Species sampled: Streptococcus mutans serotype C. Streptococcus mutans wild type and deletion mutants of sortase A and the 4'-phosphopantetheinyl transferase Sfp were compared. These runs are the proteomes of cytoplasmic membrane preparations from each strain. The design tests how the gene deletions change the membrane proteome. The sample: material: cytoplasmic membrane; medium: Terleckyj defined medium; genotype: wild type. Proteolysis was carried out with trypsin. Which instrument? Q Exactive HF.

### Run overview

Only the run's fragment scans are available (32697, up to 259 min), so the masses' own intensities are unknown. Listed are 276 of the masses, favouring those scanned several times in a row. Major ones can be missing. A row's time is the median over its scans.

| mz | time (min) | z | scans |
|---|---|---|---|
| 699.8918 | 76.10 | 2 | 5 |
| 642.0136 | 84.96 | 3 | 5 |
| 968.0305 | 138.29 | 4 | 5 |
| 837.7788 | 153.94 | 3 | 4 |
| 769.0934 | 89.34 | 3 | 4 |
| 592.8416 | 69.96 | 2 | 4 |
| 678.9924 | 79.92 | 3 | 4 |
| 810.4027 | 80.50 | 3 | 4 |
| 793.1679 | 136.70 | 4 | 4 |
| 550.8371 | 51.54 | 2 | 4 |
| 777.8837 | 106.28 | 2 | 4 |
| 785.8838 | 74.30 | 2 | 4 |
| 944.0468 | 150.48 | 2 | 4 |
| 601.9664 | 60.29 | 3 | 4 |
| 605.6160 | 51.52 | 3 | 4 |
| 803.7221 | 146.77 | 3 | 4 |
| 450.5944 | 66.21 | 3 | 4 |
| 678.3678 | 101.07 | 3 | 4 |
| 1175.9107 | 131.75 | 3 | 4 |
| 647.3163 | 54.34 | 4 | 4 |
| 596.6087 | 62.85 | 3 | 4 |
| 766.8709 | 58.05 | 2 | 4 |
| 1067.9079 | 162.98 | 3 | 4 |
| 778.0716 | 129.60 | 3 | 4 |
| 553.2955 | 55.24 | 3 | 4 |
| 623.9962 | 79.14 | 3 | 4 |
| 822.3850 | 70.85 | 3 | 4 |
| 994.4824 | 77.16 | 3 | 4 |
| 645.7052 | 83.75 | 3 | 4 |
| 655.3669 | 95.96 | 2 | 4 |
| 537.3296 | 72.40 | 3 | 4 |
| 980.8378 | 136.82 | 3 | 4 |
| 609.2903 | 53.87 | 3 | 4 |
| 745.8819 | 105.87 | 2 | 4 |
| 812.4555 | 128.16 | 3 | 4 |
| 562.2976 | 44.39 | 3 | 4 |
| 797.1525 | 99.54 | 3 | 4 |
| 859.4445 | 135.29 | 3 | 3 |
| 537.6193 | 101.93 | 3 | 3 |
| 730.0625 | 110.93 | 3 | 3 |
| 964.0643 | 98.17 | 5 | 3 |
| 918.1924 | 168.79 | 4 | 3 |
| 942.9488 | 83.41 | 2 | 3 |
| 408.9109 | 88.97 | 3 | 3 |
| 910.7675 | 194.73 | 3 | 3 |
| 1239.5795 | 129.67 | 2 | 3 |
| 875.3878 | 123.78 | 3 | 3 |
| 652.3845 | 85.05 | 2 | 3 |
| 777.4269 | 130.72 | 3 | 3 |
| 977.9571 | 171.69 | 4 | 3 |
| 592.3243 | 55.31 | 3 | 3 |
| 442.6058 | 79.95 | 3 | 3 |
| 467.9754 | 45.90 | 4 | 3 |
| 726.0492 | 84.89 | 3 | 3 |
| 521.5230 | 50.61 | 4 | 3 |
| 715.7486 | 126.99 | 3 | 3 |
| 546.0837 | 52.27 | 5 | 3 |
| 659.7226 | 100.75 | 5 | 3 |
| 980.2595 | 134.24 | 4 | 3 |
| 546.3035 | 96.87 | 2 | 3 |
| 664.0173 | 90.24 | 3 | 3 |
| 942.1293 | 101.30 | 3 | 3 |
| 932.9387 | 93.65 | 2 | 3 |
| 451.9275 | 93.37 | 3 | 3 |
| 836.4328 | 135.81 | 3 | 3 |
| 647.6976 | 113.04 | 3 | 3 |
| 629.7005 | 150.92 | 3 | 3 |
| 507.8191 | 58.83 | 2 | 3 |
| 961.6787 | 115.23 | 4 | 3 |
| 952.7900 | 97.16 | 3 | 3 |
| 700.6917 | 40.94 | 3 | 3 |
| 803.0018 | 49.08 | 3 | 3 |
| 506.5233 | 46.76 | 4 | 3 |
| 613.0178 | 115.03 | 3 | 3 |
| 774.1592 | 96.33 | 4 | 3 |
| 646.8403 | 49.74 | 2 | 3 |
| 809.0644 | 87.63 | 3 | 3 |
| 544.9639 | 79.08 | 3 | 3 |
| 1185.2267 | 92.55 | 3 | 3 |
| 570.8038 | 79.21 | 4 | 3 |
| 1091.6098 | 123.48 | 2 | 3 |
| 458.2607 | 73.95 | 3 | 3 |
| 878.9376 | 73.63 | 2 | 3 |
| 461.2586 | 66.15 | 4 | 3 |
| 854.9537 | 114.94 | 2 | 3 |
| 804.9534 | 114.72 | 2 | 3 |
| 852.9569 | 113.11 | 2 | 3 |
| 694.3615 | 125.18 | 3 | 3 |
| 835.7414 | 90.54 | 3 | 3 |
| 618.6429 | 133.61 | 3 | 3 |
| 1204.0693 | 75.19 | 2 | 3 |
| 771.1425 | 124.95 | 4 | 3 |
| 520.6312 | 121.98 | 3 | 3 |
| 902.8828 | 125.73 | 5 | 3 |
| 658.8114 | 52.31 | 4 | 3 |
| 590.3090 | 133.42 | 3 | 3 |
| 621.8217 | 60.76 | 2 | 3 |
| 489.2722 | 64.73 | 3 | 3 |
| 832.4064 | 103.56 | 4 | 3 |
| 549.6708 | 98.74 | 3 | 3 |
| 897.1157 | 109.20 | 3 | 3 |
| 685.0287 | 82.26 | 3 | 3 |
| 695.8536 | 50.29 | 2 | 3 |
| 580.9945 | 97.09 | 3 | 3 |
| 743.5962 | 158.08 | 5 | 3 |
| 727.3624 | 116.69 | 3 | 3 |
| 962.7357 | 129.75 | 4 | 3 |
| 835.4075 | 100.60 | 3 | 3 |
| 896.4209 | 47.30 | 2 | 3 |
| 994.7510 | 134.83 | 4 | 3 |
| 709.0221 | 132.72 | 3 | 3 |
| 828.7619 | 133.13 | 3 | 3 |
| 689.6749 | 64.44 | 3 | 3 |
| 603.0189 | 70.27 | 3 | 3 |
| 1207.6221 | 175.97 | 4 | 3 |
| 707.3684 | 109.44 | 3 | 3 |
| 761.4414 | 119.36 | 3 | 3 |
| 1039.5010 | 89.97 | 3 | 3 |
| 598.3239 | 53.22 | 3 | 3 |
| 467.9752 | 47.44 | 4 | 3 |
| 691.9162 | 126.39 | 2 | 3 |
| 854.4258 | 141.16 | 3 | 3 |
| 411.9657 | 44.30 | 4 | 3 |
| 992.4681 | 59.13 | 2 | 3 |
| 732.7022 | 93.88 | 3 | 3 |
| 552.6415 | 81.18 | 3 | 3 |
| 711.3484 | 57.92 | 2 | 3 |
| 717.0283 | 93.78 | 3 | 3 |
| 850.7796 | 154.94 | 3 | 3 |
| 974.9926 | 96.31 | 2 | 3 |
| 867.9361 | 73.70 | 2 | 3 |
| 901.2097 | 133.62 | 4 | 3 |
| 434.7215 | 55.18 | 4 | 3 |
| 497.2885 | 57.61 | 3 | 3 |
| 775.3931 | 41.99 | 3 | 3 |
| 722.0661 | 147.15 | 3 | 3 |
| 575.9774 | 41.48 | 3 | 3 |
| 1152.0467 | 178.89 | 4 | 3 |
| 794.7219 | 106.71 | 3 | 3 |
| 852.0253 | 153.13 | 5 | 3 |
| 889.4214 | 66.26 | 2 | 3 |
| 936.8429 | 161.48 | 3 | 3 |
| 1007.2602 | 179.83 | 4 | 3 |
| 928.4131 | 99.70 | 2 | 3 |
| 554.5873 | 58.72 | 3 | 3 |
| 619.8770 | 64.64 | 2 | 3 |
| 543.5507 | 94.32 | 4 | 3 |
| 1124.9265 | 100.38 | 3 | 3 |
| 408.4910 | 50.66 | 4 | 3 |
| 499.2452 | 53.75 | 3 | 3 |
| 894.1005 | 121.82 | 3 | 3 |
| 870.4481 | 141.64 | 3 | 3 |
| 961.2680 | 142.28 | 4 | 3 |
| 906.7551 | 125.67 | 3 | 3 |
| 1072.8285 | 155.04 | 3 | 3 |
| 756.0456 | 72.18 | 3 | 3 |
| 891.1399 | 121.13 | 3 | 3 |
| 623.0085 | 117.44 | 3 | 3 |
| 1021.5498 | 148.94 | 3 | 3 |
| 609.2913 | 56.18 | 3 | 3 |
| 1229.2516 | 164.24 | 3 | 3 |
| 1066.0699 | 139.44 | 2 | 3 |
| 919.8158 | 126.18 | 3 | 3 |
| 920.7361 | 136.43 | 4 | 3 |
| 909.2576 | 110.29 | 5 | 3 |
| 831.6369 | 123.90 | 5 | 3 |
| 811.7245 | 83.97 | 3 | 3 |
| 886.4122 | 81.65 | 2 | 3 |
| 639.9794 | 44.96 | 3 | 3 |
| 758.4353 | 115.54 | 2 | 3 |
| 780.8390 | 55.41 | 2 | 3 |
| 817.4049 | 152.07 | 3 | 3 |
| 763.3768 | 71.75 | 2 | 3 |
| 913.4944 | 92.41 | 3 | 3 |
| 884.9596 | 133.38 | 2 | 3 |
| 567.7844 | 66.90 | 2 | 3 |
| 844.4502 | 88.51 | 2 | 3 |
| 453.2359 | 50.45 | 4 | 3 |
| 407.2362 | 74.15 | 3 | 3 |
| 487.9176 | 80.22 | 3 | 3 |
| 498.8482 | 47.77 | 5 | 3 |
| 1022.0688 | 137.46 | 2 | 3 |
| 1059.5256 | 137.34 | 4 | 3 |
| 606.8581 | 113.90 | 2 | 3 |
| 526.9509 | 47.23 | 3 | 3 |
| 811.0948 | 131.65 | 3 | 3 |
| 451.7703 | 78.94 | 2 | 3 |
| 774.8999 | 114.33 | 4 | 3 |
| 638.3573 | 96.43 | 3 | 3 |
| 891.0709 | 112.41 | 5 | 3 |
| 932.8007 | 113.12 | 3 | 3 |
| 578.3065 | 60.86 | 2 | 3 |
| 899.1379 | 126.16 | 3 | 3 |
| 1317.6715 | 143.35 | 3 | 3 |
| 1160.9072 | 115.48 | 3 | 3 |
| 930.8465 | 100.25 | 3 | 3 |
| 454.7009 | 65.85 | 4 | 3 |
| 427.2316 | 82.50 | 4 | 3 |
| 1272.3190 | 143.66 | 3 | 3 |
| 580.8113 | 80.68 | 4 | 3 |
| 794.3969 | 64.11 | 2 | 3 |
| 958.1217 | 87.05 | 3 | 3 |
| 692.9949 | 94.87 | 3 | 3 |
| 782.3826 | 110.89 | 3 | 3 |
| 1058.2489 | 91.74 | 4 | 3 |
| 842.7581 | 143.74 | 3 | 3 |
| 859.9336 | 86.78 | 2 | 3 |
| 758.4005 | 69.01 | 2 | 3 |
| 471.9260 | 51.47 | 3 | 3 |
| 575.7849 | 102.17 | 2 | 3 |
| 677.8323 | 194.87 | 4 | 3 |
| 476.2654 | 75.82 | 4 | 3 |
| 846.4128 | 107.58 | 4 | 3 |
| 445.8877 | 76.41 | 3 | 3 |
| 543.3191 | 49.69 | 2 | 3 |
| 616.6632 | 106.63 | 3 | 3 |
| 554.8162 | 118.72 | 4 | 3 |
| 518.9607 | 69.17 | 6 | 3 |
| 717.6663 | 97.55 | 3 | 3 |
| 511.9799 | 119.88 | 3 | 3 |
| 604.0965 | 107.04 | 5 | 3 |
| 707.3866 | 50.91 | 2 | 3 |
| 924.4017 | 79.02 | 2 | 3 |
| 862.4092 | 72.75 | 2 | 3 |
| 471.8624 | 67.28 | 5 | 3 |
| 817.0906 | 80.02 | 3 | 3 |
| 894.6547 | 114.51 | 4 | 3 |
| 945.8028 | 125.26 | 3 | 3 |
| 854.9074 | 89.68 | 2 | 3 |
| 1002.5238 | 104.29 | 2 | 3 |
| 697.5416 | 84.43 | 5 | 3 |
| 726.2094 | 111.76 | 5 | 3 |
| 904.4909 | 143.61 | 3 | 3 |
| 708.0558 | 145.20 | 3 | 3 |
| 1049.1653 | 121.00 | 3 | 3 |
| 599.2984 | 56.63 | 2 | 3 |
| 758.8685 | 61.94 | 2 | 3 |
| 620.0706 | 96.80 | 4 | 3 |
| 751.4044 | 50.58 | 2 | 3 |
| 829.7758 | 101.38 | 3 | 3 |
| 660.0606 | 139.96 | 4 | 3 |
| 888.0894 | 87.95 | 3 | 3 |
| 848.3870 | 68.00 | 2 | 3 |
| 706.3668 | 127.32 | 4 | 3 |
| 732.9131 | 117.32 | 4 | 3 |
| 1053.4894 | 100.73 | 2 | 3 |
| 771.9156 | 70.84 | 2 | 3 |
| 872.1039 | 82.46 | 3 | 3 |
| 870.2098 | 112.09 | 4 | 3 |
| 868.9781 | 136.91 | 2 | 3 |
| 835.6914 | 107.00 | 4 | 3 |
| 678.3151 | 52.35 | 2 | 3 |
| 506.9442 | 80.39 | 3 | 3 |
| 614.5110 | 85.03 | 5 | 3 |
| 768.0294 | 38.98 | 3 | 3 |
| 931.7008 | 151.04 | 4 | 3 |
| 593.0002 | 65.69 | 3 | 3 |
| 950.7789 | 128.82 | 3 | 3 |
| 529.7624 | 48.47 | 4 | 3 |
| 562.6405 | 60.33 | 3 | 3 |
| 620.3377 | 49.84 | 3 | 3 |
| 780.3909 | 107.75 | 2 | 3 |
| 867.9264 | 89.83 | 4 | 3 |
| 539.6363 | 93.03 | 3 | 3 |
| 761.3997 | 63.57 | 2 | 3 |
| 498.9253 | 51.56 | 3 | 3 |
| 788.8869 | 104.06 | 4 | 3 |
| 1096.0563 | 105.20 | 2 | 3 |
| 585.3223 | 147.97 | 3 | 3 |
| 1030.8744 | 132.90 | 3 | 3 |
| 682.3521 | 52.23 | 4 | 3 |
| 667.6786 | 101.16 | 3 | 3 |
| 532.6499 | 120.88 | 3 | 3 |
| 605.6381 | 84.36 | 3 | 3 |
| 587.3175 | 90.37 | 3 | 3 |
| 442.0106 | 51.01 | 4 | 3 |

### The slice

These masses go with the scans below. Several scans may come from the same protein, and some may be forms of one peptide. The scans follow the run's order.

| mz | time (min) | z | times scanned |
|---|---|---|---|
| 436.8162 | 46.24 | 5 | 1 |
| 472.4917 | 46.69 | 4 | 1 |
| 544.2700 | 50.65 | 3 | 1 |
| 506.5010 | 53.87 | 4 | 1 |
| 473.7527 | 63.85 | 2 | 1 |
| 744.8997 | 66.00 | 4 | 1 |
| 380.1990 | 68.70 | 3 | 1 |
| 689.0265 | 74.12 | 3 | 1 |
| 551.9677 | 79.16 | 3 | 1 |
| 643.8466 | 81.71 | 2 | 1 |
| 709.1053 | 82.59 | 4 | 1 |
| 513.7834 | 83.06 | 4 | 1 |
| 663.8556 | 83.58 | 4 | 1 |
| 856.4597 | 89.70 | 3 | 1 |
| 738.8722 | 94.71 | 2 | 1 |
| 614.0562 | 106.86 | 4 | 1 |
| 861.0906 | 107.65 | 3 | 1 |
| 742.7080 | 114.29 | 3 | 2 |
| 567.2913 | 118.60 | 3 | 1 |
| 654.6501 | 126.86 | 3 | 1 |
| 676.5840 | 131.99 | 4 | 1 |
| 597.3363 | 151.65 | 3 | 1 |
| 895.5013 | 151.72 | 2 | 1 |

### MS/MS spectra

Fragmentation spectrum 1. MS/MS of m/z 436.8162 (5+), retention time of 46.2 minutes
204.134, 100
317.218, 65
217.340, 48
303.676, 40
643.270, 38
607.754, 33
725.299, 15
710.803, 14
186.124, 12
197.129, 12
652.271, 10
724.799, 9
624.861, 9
Labelled peaks: 204.134 -> y2+; 317.218 -> y3+; 652.271 -> b11++; 186.124 -> y2-H2O+; 607.754 -> b10-H2O++; 643.270 -> b11-H2O++; 724.799 -> b12-H2O++; 725.299 -> b12-NH3++
Peptide candidates:
1. EINDYHHAHDAYLNAVIGK [0.60]

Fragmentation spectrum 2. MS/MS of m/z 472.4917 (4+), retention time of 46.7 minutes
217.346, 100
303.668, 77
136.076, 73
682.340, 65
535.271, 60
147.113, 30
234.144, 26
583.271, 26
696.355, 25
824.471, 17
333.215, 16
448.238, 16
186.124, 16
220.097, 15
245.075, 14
Labelled peaks: 147.113 -> y1+; 234.144 -> y2+; 333.215 -> y3+; 448.238 -> y4+; 535.271 -> y5+; 682.340 -> y6+; 136.076 -> imm. Y
Peptide candidates:
1. QKLSDKYNEVFSDVSK [0.90]

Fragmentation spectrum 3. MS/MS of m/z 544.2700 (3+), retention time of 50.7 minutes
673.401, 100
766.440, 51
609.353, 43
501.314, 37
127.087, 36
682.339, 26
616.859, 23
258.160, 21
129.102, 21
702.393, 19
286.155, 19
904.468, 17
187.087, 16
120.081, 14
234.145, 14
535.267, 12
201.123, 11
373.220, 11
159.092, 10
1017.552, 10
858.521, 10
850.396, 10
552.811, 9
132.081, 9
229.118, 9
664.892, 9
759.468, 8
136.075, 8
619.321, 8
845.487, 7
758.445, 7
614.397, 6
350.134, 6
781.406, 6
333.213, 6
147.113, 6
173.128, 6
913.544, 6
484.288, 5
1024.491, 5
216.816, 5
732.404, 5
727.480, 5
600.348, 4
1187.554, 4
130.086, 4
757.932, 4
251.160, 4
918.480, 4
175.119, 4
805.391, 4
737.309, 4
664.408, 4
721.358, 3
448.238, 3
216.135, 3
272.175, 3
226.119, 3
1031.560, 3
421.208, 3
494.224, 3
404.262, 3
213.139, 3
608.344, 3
Compared with scan 2, this peptide measures about 256.15 Da lighter. Recurring here: that scan's y1+, y2+, y3+, y4+, y5+ and y6+.
Labelled peaks: 147.113 -> y1+; 234.145 -> y2+; 333.213 -> y3+; 448.238 -> y4+; 535.267 -> y5+; 682.339 -> y6+; 781.406 -> y7+; 1024.491 -> y9+; 1187.554 -> y10+; 201.123 -> b2+; 721.358 -> b6+; 850.396 -> b7+; 129.102 -> y1-H2O+; 130.086 -> y1-NH3+; 216.135 -> y2-H2O+; 173.128 -> a2+; 120.081 -> imm. F; 136.075 -> imm. Y
Peptide candidates:
1. LSDKYNEVFSDVSK [0.99]

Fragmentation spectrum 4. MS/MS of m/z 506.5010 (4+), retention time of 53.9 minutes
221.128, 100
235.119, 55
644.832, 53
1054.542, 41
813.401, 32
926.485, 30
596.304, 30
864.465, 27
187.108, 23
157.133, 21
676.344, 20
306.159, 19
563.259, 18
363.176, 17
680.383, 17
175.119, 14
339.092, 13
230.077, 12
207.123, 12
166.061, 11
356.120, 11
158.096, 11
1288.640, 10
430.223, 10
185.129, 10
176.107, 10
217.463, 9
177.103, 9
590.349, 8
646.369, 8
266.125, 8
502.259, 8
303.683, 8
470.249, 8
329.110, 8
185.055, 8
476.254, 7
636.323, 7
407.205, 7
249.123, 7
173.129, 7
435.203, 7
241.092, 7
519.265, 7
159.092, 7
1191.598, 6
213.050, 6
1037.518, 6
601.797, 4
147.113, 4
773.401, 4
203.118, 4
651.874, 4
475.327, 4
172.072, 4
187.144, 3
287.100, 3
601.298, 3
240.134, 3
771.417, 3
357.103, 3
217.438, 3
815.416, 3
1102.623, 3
Labelled peaks: 175.119 -> y1+; 306.159 -> y2+; 435.203 -> y3+; 563.259 -> y4+; 676.344 -> y5+; 813.401 -> y6+; 407.205 -> y6++; 926.485 -> y7+; 1054.542 -> y8+; 1191.598 -> y9+; 596.304 -> y9++; 644.832 -> y10++; 430.223 -> y10+++; 773.401 -> y13++; 249.123 -> b2+; 1037.518 -> y8-NH3+; 519.265 -> y8-NH3++; 636.323 -> y10-NH3++; 221.128 -> a2+; 172.072 -> int(NG); 207.123 -> int(PH-CO); 230.077 -> int(DN); 235.119 -> int(PH); 266.125 -> int(HQ); 287.100 -> int(DNG); 363.176 -> int(PHQ)
Peptide candidates:
1. TFDNGSIPHQIHLQEMR [0.99]

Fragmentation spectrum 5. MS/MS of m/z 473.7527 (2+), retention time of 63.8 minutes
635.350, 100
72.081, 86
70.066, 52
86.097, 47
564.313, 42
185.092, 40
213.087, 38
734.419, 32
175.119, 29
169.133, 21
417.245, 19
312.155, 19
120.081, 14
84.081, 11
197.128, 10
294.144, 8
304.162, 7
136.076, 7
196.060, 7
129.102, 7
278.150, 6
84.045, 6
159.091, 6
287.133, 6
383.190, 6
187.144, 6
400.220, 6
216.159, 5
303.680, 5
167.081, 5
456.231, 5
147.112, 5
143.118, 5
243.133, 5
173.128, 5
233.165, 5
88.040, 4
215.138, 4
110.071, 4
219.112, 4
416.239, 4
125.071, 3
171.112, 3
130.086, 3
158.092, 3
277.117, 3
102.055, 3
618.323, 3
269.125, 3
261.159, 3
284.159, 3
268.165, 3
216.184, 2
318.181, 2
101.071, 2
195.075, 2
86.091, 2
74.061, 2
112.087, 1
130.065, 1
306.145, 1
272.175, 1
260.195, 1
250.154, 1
Labelled peaks: 175.119 -> y1+; 304.162 -> y2+; 417.245 -> y3+; 564.313 -> y4+; 635.350 -> y5+; 318.181 -> y5++; 734.419 -> y6+; 416.239 -> y7++; 213.087 -> b2+; 312.155 -> b3+; 383.190 -> b4+; 158.092 -> y1-NH3+; 287.133 -> y2-NH3+; 400.220 -> y3-NH3+; 618.323 -> y5-NH3+; 195.075 -> b2-H2O+; 294.144 -> b3-H2O+; 88.040 -> a1+; 185.092 -> a2+; 284.159 -> a3+; 143.118 -> int(VA-CO); 169.133 -> int(PV-CO); 171.112 -> int(VA); 197.128 -> int(PV); 215.138 -> int(LE-CO); 219.112 -> int(AF); 233.165 -> int(FL-CO); 243.133 -> int(LE); 261.159 -> int(FL); 268.165 -> int(PVA); 70.066 -> imm. P; 72.081 -> imm. V; 84.045 -> imm. E-H2O; 86.097 -> imm. L/I; 102.055 -> imm. E; 112.087 -> imm. R-NH3; 120.081 -> imm. F
Peptide candidates:
1. DPVAFLER [0.99]

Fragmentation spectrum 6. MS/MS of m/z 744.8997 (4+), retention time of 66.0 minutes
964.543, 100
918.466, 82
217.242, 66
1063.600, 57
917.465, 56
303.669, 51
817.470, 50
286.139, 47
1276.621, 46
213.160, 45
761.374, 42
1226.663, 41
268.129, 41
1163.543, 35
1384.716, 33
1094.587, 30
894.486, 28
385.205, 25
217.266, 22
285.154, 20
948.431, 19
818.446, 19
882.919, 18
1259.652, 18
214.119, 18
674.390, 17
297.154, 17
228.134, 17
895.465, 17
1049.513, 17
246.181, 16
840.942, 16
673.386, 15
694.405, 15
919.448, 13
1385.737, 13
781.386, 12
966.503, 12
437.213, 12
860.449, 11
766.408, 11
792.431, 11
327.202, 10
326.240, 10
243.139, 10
Labelled peaks: 246.181 -> y2+; 817.470 -> y7+; 964.543 -> y8+; 1063.600 -> y9+; 1226.663 -> y10+; 1384.716 -> y12+; 792.431 -> y14++; 840.942 -> y15++; 286.139 -> b3-H2O+; 385.205 -> b4-H2O+; 297.154 -> int(PAQ); 327.202 -> int(VNL)
Peptide candidates:
1. TTTVEAPNRVNLPAQGTYVFTNKVEVK [0.90]

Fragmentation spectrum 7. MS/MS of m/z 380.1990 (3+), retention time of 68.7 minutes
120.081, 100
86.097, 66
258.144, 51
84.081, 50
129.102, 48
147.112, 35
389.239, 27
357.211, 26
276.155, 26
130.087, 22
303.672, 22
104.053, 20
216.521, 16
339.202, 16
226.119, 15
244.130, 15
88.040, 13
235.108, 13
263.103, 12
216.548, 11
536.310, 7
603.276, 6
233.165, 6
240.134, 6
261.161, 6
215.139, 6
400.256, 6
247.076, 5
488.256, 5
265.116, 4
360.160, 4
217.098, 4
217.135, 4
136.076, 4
Labelled peaks: 147.112 -> y1+; 276.155 -> y2+; 389.239 -> y3+; 536.310 -> y4+; 244.130 -> b2+; 357.211 -> b3+; 488.256 -> b4+; 603.276 -> b5+; 129.102 -> y1-H2O+; 130.087 -> y1-NH3+; 258.144 -> y2-H2O+; 226.119 -> b2-H2O+; 339.202 -> b3-H2O+; 88.040 -> a1+; 233.165 -> int(FL-CO); 235.108 -> int(DF-CO); 247.076 -> int(MD); 261.161 -> int(FL); 263.103 -> int(DF); 360.160 -> int(LMD); 84.081 -> imm. K-NH3; 86.097 -> imm. L/I; 104.053 -> imm. M; 120.081 -> imm. F
Peptide candidates:
1. DKLMDFLEK [0.99]

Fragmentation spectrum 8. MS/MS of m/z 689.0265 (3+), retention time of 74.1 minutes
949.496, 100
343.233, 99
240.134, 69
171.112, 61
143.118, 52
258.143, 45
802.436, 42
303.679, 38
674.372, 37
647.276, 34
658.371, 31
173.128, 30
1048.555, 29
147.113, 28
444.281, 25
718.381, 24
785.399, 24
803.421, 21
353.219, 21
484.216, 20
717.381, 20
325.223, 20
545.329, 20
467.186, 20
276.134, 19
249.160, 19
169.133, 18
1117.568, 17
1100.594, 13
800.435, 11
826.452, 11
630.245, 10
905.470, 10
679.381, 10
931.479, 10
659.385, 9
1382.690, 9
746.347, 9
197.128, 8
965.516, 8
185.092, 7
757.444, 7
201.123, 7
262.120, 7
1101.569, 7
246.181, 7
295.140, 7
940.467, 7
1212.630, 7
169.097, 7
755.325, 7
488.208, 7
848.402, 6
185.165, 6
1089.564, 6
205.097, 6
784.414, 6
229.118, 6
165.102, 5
Labelled peaks: 147.113 -> y1+; 246.181 -> y2+; 343.233 -> y3+; 444.281 -> y4+; 545.329 -> y5+; 674.372 -> y6+; 802.436 -> y7+; 949.496 -> y8+; 1048.555 -> y9+; 1382.690 -> y12+; 171.112 -> b2+; 258.143 -> b3+; 325.223 -> y3-H2O+; 784.414 -> y7-H2O+; 785.399 -> y7-NH3+; 931.479 -> y8-H2O+; 240.134 -> b3-H2O+; 353.219 -> b4-H2O+; 143.118 -> a2+; 169.133 -> int(PV-CO); 173.128 -> int(SI-CO); 185.092 -> int(PS); 197.128 -> int(PV); 201.123 -> int(SI); 276.134 -> int(FQ); 484.216 -> int(PSQGN); 647.276 -> int(PSQGNY)
Peptide candidates:
1. AVSIPSQGNYVFQETTPVK [0.99]

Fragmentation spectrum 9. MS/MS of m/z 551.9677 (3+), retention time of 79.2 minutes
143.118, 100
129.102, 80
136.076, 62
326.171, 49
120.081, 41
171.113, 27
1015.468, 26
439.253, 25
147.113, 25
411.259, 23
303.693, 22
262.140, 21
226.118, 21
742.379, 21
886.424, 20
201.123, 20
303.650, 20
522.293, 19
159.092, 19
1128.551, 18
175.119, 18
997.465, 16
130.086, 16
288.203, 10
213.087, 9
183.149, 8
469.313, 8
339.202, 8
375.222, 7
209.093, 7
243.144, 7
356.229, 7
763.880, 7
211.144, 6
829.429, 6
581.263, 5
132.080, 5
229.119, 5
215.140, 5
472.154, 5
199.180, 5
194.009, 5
Labelled peaks: 147.113 -> y1+; 262.140 -> y2+; 375.222 -> y3+; 522.293 -> y4+; 742.379 -> y6+; 886.424 -> y8+; 1015.468 -> y9+; 1128.551 -> y10+; 171.113 -> b2+; 129.102 -> y1-H2O+; 130.086 -> y1-NH3+; 997.465 -> y9-H2O+; 143.118 -> a2+; 201.123 -> int(LD-CO); 229.119 -> int(LD); 243.144 -> int(NK); 356.229 -> int(LNK); 469.313 -> int(LLNK); 120.081 -> imm. F; 136.076 -> imm. Y
Peptide candidates:
1. GLLNKIEGSGYFLDK [0.99]

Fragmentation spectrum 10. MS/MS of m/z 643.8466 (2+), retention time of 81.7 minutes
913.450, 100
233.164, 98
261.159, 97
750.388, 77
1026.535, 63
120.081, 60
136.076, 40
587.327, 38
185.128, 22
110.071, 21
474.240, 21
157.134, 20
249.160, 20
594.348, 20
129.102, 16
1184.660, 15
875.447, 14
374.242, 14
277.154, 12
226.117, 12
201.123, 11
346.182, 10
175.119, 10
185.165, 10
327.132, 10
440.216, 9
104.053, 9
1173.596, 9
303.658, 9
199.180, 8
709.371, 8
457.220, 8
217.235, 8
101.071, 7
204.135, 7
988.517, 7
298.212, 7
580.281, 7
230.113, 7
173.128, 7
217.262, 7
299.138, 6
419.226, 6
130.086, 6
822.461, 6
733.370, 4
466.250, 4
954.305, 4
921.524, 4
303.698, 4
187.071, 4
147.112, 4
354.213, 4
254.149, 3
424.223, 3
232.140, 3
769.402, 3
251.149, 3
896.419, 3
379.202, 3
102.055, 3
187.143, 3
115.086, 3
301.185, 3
Labelled peaks: 175.119 -> y1+; 232.140 -> y2+; 346.182 -> y3+; 474.240 -> y4+; 587.327 -> y5+; 750.388 -> y6+; 913.450 -> y7+; 1026.535 -> y8+; 1173.596 -> y9+; 261.159 -> b2+; 374.242 -> b3+; 896.419 -> y7-NH3+; 233.164 -> a2+; 249.160 -> int(LY-CO); 277.154 -> int(LY); 299.138 -> int(YY-CO); 327.132 -> int(YY); 424.223 -> int(FLY); 440.216 -> int(LYY); 101.071 -> imm. Q; 120.081 -> imm. F; 136.076 -> imm. Y
Peptide candidates:
1. LFLYYLQNGR [0.99]

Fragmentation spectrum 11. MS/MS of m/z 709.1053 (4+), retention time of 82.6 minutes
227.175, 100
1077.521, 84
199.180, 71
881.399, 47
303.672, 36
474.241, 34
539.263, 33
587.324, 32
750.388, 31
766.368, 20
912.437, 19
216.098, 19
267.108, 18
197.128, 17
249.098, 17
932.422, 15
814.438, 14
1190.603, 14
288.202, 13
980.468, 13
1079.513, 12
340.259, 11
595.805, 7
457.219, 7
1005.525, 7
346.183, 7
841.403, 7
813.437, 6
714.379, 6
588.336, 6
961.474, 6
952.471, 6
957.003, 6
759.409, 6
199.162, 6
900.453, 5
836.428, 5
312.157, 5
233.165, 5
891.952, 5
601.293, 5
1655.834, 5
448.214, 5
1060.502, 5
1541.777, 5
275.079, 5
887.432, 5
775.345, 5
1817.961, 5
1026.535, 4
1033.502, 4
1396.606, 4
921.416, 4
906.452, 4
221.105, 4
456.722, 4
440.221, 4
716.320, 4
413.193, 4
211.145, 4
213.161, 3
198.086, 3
Against scan 10, the neutral mass is about 1546.71 Da heavier. Shared peaks include scan 10's y3+, y4+, y5+, y6+ and y8+.
Labelled peaks: 346.183 -> y3+; 474.241 -> y4+; 587.324 -> y5+; 750.388 -> y6+; 1026.535 -> y8+; 836.428 -> y13++; 900.453 -> y14++; 957.003 -> y15++; 267.108 -> b2+; 457.219 -> y4-NH3+; 891.952 -> y14-NH3++; 249.098 -> b2-H2O+; 952.471 -> b16-NH3++; 1033.502 -> b17-H2O++
Peptide candidates:
1. EHPVENSQLQNDRLFLYYLQNGR [0.90]

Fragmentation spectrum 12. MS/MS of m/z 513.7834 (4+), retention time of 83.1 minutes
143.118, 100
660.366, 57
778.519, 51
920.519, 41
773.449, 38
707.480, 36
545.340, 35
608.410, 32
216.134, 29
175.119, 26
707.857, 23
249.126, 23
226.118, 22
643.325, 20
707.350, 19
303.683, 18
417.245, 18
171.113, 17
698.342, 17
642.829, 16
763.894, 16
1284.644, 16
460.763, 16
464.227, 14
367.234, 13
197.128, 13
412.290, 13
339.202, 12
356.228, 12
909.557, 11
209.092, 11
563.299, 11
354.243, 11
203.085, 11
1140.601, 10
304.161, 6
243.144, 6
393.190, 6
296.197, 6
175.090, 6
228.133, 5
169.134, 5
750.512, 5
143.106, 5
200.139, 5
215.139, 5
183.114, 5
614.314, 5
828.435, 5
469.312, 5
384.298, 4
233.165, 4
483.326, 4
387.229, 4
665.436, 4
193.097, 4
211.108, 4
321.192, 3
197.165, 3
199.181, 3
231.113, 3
Against scan 9, the neutral mass is about 398.22 Da heavier. Recurring here: that scan's b2+. Moved by the same mass: scan 9's y1+ to 545.340 (y4+ here), y2+ to 660.366 (y5+ here), y3+ to 773.449 (y6+ here), y4+ to 920.519 (y7+ here), y6+ to 1140.601 (y9+ here).
Labelled peaks: 175.119 -> y1+; 304.161 -> y2+; 417.245 -> y3+; 545.340 -> y4+; 660.366 -> y5+; 773.449 -> y6+; 387.229 -> y6++; 920.519 -> y7+; 460.763 -> y7++; 1140.601 -> y9+; 642.829 -> y11++; 707.350 -> y12++; 763.894 -> y13++; 171.113 -> b2+; 698.342 -> y12-H2O++; 143.118 -> a2+; 200.139 -> int(LN-CO); 228.133 -> int(LN); 243.144 -> int(NK); 356.228 -> int(LNK); 469.312 -> int(LLNK); 643.325 -> y11++ isotope; 707.857 -> y12++ isotope
Peptide candidates:
1. GLLNKIEGSGYFLDKIER [0.99]

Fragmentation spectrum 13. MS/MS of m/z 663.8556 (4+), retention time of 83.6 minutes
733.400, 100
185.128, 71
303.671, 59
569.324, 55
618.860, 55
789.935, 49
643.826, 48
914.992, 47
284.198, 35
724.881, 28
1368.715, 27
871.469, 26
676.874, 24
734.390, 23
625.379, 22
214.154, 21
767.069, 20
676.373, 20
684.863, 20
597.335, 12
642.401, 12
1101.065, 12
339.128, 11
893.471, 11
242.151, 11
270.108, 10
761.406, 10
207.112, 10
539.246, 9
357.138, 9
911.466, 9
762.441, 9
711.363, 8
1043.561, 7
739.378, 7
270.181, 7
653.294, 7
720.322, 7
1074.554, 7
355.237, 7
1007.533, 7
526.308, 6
Labelled peaks: none
Peptide candidates: no peptide assigned

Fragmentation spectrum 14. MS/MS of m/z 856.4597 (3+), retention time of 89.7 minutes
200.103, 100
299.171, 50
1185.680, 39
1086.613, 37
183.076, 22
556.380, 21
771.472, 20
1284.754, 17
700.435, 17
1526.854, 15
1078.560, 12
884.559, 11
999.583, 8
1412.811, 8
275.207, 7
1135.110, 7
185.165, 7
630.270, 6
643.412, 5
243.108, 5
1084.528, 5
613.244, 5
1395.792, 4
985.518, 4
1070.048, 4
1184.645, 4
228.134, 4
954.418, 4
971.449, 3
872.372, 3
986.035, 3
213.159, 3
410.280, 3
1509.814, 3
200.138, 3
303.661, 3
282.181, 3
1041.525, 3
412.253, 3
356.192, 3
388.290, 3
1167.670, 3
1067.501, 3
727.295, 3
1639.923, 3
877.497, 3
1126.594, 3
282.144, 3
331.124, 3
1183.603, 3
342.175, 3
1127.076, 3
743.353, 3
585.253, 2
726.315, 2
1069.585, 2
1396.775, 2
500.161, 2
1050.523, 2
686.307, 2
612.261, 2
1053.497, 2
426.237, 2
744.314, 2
Labelled peaks: 275.207 -> y2+; 388.290 -> y3+; 556.380 -> y5+; 643.412 -> y6+; 700.435 -> y7+; 771.472 -> y8+; 884.559 -> y9+; 999.583 -> y10+; 1086.613 -> y11+; 1185.680 -> y12+; 1284.754 -> y13+; 1412.811 -> y14+; 1526.854 -> y15+; 1639.923 -> y16+; 877.497 -> y17++; 985.518 -> y19++; 1078.560 -> y21++; 1135.110 -> y22++; 1184.645 -> y23++; 200.103 -> b2+; 299.171 -> b3+; 412.253 -> b4+; 1041.525 -> b10+; 1069.585 -> y11-NH3+; 1167.670 -> y12-H2O+; 1395.792 -> y14-NH3+; 1509.814 -> y15-NH3+; 1070.048 -> y21-NH3++; 1126.594 -> y22-NH3++; 183.076 -> b2-NH3+; 282.144 -> b3-NH3+; 185.165 -> int(VI-CO); 200.138 -> int(QV-CO); 213.159 -> int(VI); 228.134 -> int(QV); 243.108 -> int(NQ); 282.181 -> int(PAI); 331.124 -> int(TDN); 342.175 -> int(NLN); 356.192 -> int(LNQ)
Peptide candidates:
1. AQVIGETDNLNQVVSDIAGSPAIKK [0.99]

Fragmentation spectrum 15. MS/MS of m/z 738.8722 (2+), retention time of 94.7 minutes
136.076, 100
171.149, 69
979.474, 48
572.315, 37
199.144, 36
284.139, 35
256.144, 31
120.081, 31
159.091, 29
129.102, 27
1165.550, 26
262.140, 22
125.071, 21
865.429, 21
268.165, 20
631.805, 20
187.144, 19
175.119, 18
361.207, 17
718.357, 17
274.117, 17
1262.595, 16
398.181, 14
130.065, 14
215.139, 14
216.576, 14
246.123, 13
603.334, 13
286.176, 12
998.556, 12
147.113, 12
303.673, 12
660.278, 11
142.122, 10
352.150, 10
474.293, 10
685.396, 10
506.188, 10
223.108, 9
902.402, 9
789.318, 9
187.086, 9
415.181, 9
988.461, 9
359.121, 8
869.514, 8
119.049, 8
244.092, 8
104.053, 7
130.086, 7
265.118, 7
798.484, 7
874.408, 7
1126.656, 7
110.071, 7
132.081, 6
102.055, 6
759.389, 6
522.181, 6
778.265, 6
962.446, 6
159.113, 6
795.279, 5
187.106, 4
Labelled peaks: 147.113 -> y1+; 262.140 -> y2+; 361.207 -> y3+; 474.293 -> y4+; 603.334 -> y5+; 718.357 -> y6+; 865.429 -> y7+; 979.474 -> y8+; 1165.550 -> y9+; 1262.595 -> y10+; 631.805 -> y10++; 215.139 -> b2+; 759.389 -> b6+; 874.408 -> b7+; 129.102 -> y1-H2O+; 130.086 -> y1-NH3+; 962.446 -> y8-NH3+; 187.144 -> a2+; 398.181 -> int(PWN); 506.188 -> int(NFDE); 660.278 -> int(PWNFD); 789.318 -> int(PWNFDE); 102.055 -> imm. E; 120.081 -> imm. F; 159.091 -> imm. W
Peptide candidates:
1. ITPWNFDEIVDK [0.99]
Likely co-fragmented peptide: VVSVPSTELFDEQSAAYKEAILPNSVR [z=4] - 175.119 -> y1+; 199.144 -> b2+; 286.176 -> b3+; 572.315 -> y5+; 685.396 -> y6+; 798.484 -> y7+; 869.514 -> y8+; 998.556 -> y9+; 1126.656 -> y10+

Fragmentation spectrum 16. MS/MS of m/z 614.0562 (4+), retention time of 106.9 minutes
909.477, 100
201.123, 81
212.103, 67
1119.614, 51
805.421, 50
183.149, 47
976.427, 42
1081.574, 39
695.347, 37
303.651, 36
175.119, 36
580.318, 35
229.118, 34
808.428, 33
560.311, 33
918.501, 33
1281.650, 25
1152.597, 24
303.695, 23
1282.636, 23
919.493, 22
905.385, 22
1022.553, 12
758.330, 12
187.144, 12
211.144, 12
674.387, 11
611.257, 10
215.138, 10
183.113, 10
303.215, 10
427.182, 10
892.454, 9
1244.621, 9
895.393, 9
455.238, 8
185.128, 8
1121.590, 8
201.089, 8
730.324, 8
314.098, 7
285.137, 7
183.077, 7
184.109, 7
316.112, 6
Labelled peaks: 175.119 -> y1+; 303.215 -> y2+; 580.318 -> y4+; 695.347 -> y5+; 808.428 -> y6+; 909.477 -> y7+; 455.238 -> y7++; 1022.553 -> y8+; 1119.614 -> y9+; 560.311 -> y9++; 229.118 -> b2+; 611.257 -> b5+; 758.330 -> b6+; 905.385 -> b7+; 976.427 -> b8+; 892.454 -> y7-NH3+; 201.123 -> a2+; 183.149 -> int(PI-CO); 184.109 -> int(PN-CO); 187.144 -> int(IT-CO); 211.144 -> int(PI); 212.103 -> int(PN); 215.138 -> int(IT)
Peptide candidates:
1. DIMNHFFAFPNPITLDNYKR [0.99]
Likely co-fragmented peptide: IDDTIEAYIMEEIKR [z=3] - 805.421 -> y6+; 918.501 -> y7+; 1081.574 -> y8+; 1281.650 -> y10+

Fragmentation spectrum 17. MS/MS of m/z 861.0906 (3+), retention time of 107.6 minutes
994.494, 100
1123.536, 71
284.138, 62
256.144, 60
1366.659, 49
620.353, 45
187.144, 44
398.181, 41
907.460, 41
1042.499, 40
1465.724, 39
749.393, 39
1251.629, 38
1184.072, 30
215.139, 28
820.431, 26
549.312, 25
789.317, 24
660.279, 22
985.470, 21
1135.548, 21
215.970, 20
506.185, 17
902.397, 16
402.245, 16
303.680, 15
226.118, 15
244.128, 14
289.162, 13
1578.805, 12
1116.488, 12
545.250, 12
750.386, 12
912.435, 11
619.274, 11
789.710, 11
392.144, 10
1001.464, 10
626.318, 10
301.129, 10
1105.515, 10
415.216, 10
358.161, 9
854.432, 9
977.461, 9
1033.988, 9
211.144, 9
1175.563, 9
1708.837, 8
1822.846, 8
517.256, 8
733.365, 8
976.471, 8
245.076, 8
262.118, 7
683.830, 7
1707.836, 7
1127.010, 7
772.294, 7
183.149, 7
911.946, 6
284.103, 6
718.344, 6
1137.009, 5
Against scan 15, this peptide measures about 1104.52 Da heavier. The peaks in common include that scan's b2+. Shifted by that mass: scan 15's y1+ to 1251.629 (y11+ here), y2+ to 1366.659 (y12+ here), y3+ to 1465.724 (y13+ here), y4+ to 1578.805 (y14+ here), y5+ to 1707.836 (y15+ here).
Labelled peaks: 289.162 -> y2+; 402.245 -> y3+; 549.312 -> y4+; 620.353 -> y5+; 749.393 -> y6+; 820.431 -> y7+; 907.460 -> y8+; 994.494 -> y9+; 1123.536 -> y10+; 1251.629 -> y11+; 626.318 -> y11++; 1366.659 -> y12+; 683.830 -> y12++; 1465.724 -> y13+; 733.365 -> y13++; 1578.805 -> y14+; 1707.836 -> y15+; 854.432 -> y15++; 911.946 -> y16++; 985.470 -> y17++; 1042.499 -> y18++; 1135.548 -> y19++; 1184.072 -> y20++; 789.710 -> y20+++; 215.139 -> b2+; 976.471 -> y9-H2O+; 977.461 -> y9-NH3+; 1105.515 -> y10-H2O+; 1033.988 -> y18-NH3++; 1127.010 -> y19-NH3++; 1175.563 -> y20-NH3++; 187.144 -> a2+; 244.128 -> int(DK); 245.076 -> int(DE); 256.144 -> int(PW-CO); 262.118 -> int(NF); 284.138 -> int(PW); 301.129 -> int(WN); 358.161 -> int(DEI); 392.144 -> int(FDE); 398.181 -> int(PWN); 506.185 -> int(NFDE); 545.250 -> int(PWNF); 660.279 -> int(PWNFD); 789.317 -> int(PWNFDE); 1708.837 -> y15+ isotope
Peptide candidates:
1. ITPWNFDEIVDKESSAEAFINR [0.99]

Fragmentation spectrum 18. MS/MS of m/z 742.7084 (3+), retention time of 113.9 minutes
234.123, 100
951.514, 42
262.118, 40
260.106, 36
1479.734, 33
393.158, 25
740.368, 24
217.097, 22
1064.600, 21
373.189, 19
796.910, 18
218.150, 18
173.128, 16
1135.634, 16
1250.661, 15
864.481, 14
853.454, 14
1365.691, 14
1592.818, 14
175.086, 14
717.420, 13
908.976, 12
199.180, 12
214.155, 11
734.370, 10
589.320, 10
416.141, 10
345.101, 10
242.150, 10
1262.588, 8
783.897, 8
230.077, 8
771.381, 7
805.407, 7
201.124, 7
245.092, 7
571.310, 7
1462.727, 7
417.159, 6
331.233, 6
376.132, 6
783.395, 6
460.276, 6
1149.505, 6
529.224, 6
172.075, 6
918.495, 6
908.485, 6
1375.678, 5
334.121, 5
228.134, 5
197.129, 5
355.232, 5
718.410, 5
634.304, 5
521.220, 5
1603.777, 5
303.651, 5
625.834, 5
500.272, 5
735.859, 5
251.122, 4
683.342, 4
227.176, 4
Labelled peaks: 218.150 -> y2+; 331.233 -> y3+; 460.276 -> y4+; 589.320 -> y5+; 717.420 -> y6+; 864.481 -> y7+; 951.514 -> y8+; 1064.600 -> y9+; 1135.634 -> y10+; 1250.661 -> y11+; 625.834 -> y11++; 1365.691 -> y12+; 683.342 -> y12++; 1479.734 -> y13+; 740.368 -> y13++; 1592.818 -> y14+; 796.910 -> y14++; 853.454 -> y15++; 262.118 -> b2+; 393.158 -> b3+; 521.220 -> b4+; 634.304 -> b5+; 201.124 -> y2-NH3+; 571.310 -> y5-H2O+; 908.485 -> y16-H2O++; 908.976 -> y16-NH3++; 245.092 -> b2-NH3+; 376.132 -> b3-NH3+; 234.123 -> a2+; 199.180 -> int(LI-CO); 214.155 -> int(QL-CO); 227.176 -> int(LI); 228.134 -> int(IN); 230.077 -> int(ND); 242.150 -> int(QL); 260.106 -> int(MQ); 345.101 -> int(NDD); 355.232 -> int(QLI); 373.189 -> int(MQL); 416.141 -> int(NDDA); 500.272 -> int(KEEI)
Peptide candidates:
1. NFMQLINDDALSFKEEIAK [0.99]

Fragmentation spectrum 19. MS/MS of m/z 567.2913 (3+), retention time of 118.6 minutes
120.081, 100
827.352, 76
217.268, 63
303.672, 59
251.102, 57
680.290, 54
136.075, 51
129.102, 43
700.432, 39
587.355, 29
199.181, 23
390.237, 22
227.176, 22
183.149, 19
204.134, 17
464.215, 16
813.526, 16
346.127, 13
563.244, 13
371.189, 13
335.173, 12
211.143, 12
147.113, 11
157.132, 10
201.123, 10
Labelled peaks: 147.113 -> y1+; 204.134 -> y2+; 335.173 -> y3+; 464.215 -> y4+; 680.290 -> y6+; 827.352 -> y7+; 227.176 -> b2+; 390.237 -> b3+; 129.102 -> y1-H2O+; 199.181 -> a2+; 371.189 -> int(LQE); 120.081 -> imm. F; 136.075 -> imm. Y
Peptide candidates:
1. ILYLQEIFSEEMGK [0.99]

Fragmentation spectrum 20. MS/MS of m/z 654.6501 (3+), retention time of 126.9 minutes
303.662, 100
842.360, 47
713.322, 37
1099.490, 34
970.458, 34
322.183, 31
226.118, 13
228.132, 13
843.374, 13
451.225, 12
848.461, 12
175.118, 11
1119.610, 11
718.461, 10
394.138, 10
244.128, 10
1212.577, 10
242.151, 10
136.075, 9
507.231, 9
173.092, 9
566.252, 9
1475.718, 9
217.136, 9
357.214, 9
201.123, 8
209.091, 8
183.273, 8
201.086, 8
Against scan 7, this peptide measures about 823.35 Da heavier. Recurring here: scan 7's b2+ and b3+. Moved by the same mass: that scan's y1+ to 970.458 (y7+ here), y2+ to 1099.490 (y8+ here), y3+ to 1212.577 (y9+ here).
Labelled peaks: 175.118 -> y1+; 322.183 -> y2+; 451.225 -> y3+; 226.118 -> y3++; 566.252 -> y4+; 713.322 -> y5+; 842.360 -> y6+; 970.458 -> y7+; 1099.490 -> y8+; 1212.577 -> y9+; 244.128 -> b2+; 357.214 -> b3+; 394.138 -> int(MDF)
Peptide candidates:
1. DKLMDFLEKEFDEFR [0.99]

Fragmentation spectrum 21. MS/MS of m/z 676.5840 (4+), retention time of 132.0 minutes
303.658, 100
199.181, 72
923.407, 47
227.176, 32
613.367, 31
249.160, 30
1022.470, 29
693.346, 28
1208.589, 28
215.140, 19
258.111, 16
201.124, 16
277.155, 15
Labelled peaks: 303.658 -> y4++; 693.346 -> y5+; 923.407 -> y7+; 1022.470 -> y8+; 227.176 -> b2+; 613.367 -> b5-H2O+; 199.181 -> a2+; 249.160 -> int(LY-CO); 258.111 -> int(QE); 277.155 -> int(LY)
Peptide candidates:
1. ILYLQEIFSEEMGKVDDSFFHR [0.60]

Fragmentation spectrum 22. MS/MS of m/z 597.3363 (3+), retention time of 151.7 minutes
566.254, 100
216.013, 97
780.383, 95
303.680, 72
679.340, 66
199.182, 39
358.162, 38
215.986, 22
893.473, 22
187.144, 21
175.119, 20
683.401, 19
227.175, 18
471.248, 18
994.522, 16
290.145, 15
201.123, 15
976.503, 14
Labelled peaks: 175.119 -> y1+; 290.145 -> y2+; 566.254 -> y4+; 679.340 -> y5+; 780.383 -> y6+; 893.473 -> y7+; 994.522 -> y8+; 227.175 -> b2+; 471.248 -> b4+; 683.401 -> b6+; 976.503 -> y8-H2O+; 199.182 -> a2+; 358.162 -> int(LED)
Peptide candidates:
1. ILEDIVLTLTLFEDR [0.99]

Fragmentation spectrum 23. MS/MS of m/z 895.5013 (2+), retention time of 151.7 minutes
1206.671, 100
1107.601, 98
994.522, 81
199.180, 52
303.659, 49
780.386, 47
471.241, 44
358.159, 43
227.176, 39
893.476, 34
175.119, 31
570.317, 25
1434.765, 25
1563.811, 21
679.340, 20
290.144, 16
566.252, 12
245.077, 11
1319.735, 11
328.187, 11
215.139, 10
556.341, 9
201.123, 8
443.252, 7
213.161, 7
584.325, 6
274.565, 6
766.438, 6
The same neutral mass as scan 22, in a different charge state and at about the same time. The peaks in common include scan 22's b4+, y1+, y2+, y4+, y5+, y6+, y7+ and y8+.
Labelled peaks: 175.119 -> y1+; 290.144 -> y2+; 566.252 -> y4+; 679.340 -> y5+; 780.386 -> y6+; 893.476 -> y7+; 994.522 -> y8+; 1107.601 -> y9+; 1206.671 -> y10+; 1319.735 -> y11+; 1434.765 -> y12+; 1563.811 -> y13+; 227.176 -> b2+; 471.241 -> b4+; 584.325 -> b5+; 199.180 -> a2+; 443.252 -> a4+; 213.161 -> int(IV); 215.139 -> int(LT); 245.077 -> int(ED); 328.187 -> int(DIV); 358.159 -> int(LED)
Peptide candidates:
1. ILEDIVLTLTLFEDR [0.99]

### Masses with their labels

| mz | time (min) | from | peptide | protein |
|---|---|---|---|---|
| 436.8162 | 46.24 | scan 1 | EINDYHHAHDAYLNAVIGK (uncertain) | cas9, if the peptide is right |
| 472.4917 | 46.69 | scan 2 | QKLSDKYNEVFSDVSK | cas9 |
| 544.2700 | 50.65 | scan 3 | LSDKYNEVFSDVSK | cas9 |
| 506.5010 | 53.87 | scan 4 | TFDNGSIPHQIHLQEMR | cas9 |
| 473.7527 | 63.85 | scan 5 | DPVAFLER | cas9 |
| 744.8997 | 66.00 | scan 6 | TTTVEAPNRVNLPAQGTYVFTNKVEVK | Putative 40K cell wall protein (D4AHF2) |
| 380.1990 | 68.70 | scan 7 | DKLMDFLEK | cas9 |
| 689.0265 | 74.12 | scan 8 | AVSIPSQGNYVFQETTPVK | Putative 40K cell wall protein (D4AHF2) |
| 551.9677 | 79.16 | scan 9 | GLLNKIEGSGYFLDK | cas9 |
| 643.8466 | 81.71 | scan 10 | LFLYYLQNGR | cas9 |
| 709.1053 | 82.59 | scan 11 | EHPVENSQLQNDRLFLYYLQNGR | cas9 |
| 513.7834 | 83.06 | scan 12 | GLLNKIEGSGYFLDKIER | cas9 |
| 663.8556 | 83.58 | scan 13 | unassigned | - |
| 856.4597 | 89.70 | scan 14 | AQVIGETDNLNQVVSDIAGSPAIKK | cas9 |
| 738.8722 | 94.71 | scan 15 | ITPWNFDEIVDK | cas9 |
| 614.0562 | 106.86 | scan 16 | DIMNHFFAFPNPITLDNYKR | msmG |
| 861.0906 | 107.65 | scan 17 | ITPWNFDEIVDKESSAEAFINR | cas9 |
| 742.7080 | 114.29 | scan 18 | NFMQLINDDALSFKEEIAK | cas9 |
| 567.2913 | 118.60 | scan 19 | ILYLQEIFSEEMGK | cas9 |
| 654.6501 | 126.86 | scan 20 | DKLMDFLEKEFDEFR | cas9 |
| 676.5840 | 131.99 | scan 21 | ILYLQEIFSEEMGKVDDSFFHR (uncertain) | cas9, if the peptide is right |
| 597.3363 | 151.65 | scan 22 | ILEDIVLTLTLFEDR | cas9 |
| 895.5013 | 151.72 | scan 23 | ILEDIVLTLTLFEDR | cas9 |

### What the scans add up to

- Scans 2, 3, 4, 5, 7, 9, 10, 11, 12, 14, 15, 17, 18, 19, 20, 22 and 23: 16 peptides of CRISPR-associated endonuclease Cas9 (cas9, Q8DTE3). These scans cover residues 79-92, 341-356, 378-395, 404-420, 473-494, 561-575, 616-630, 693-736, 798-820 and 1159-1166 of its 1345 residues. Scans 1 and 21 may belong here too.
- Scans 6 and 8: 2 peptides of Putative 40K cell wall protein (D4AHF2). These scans cover residues 182-200 and 537-563 of its 611 residues.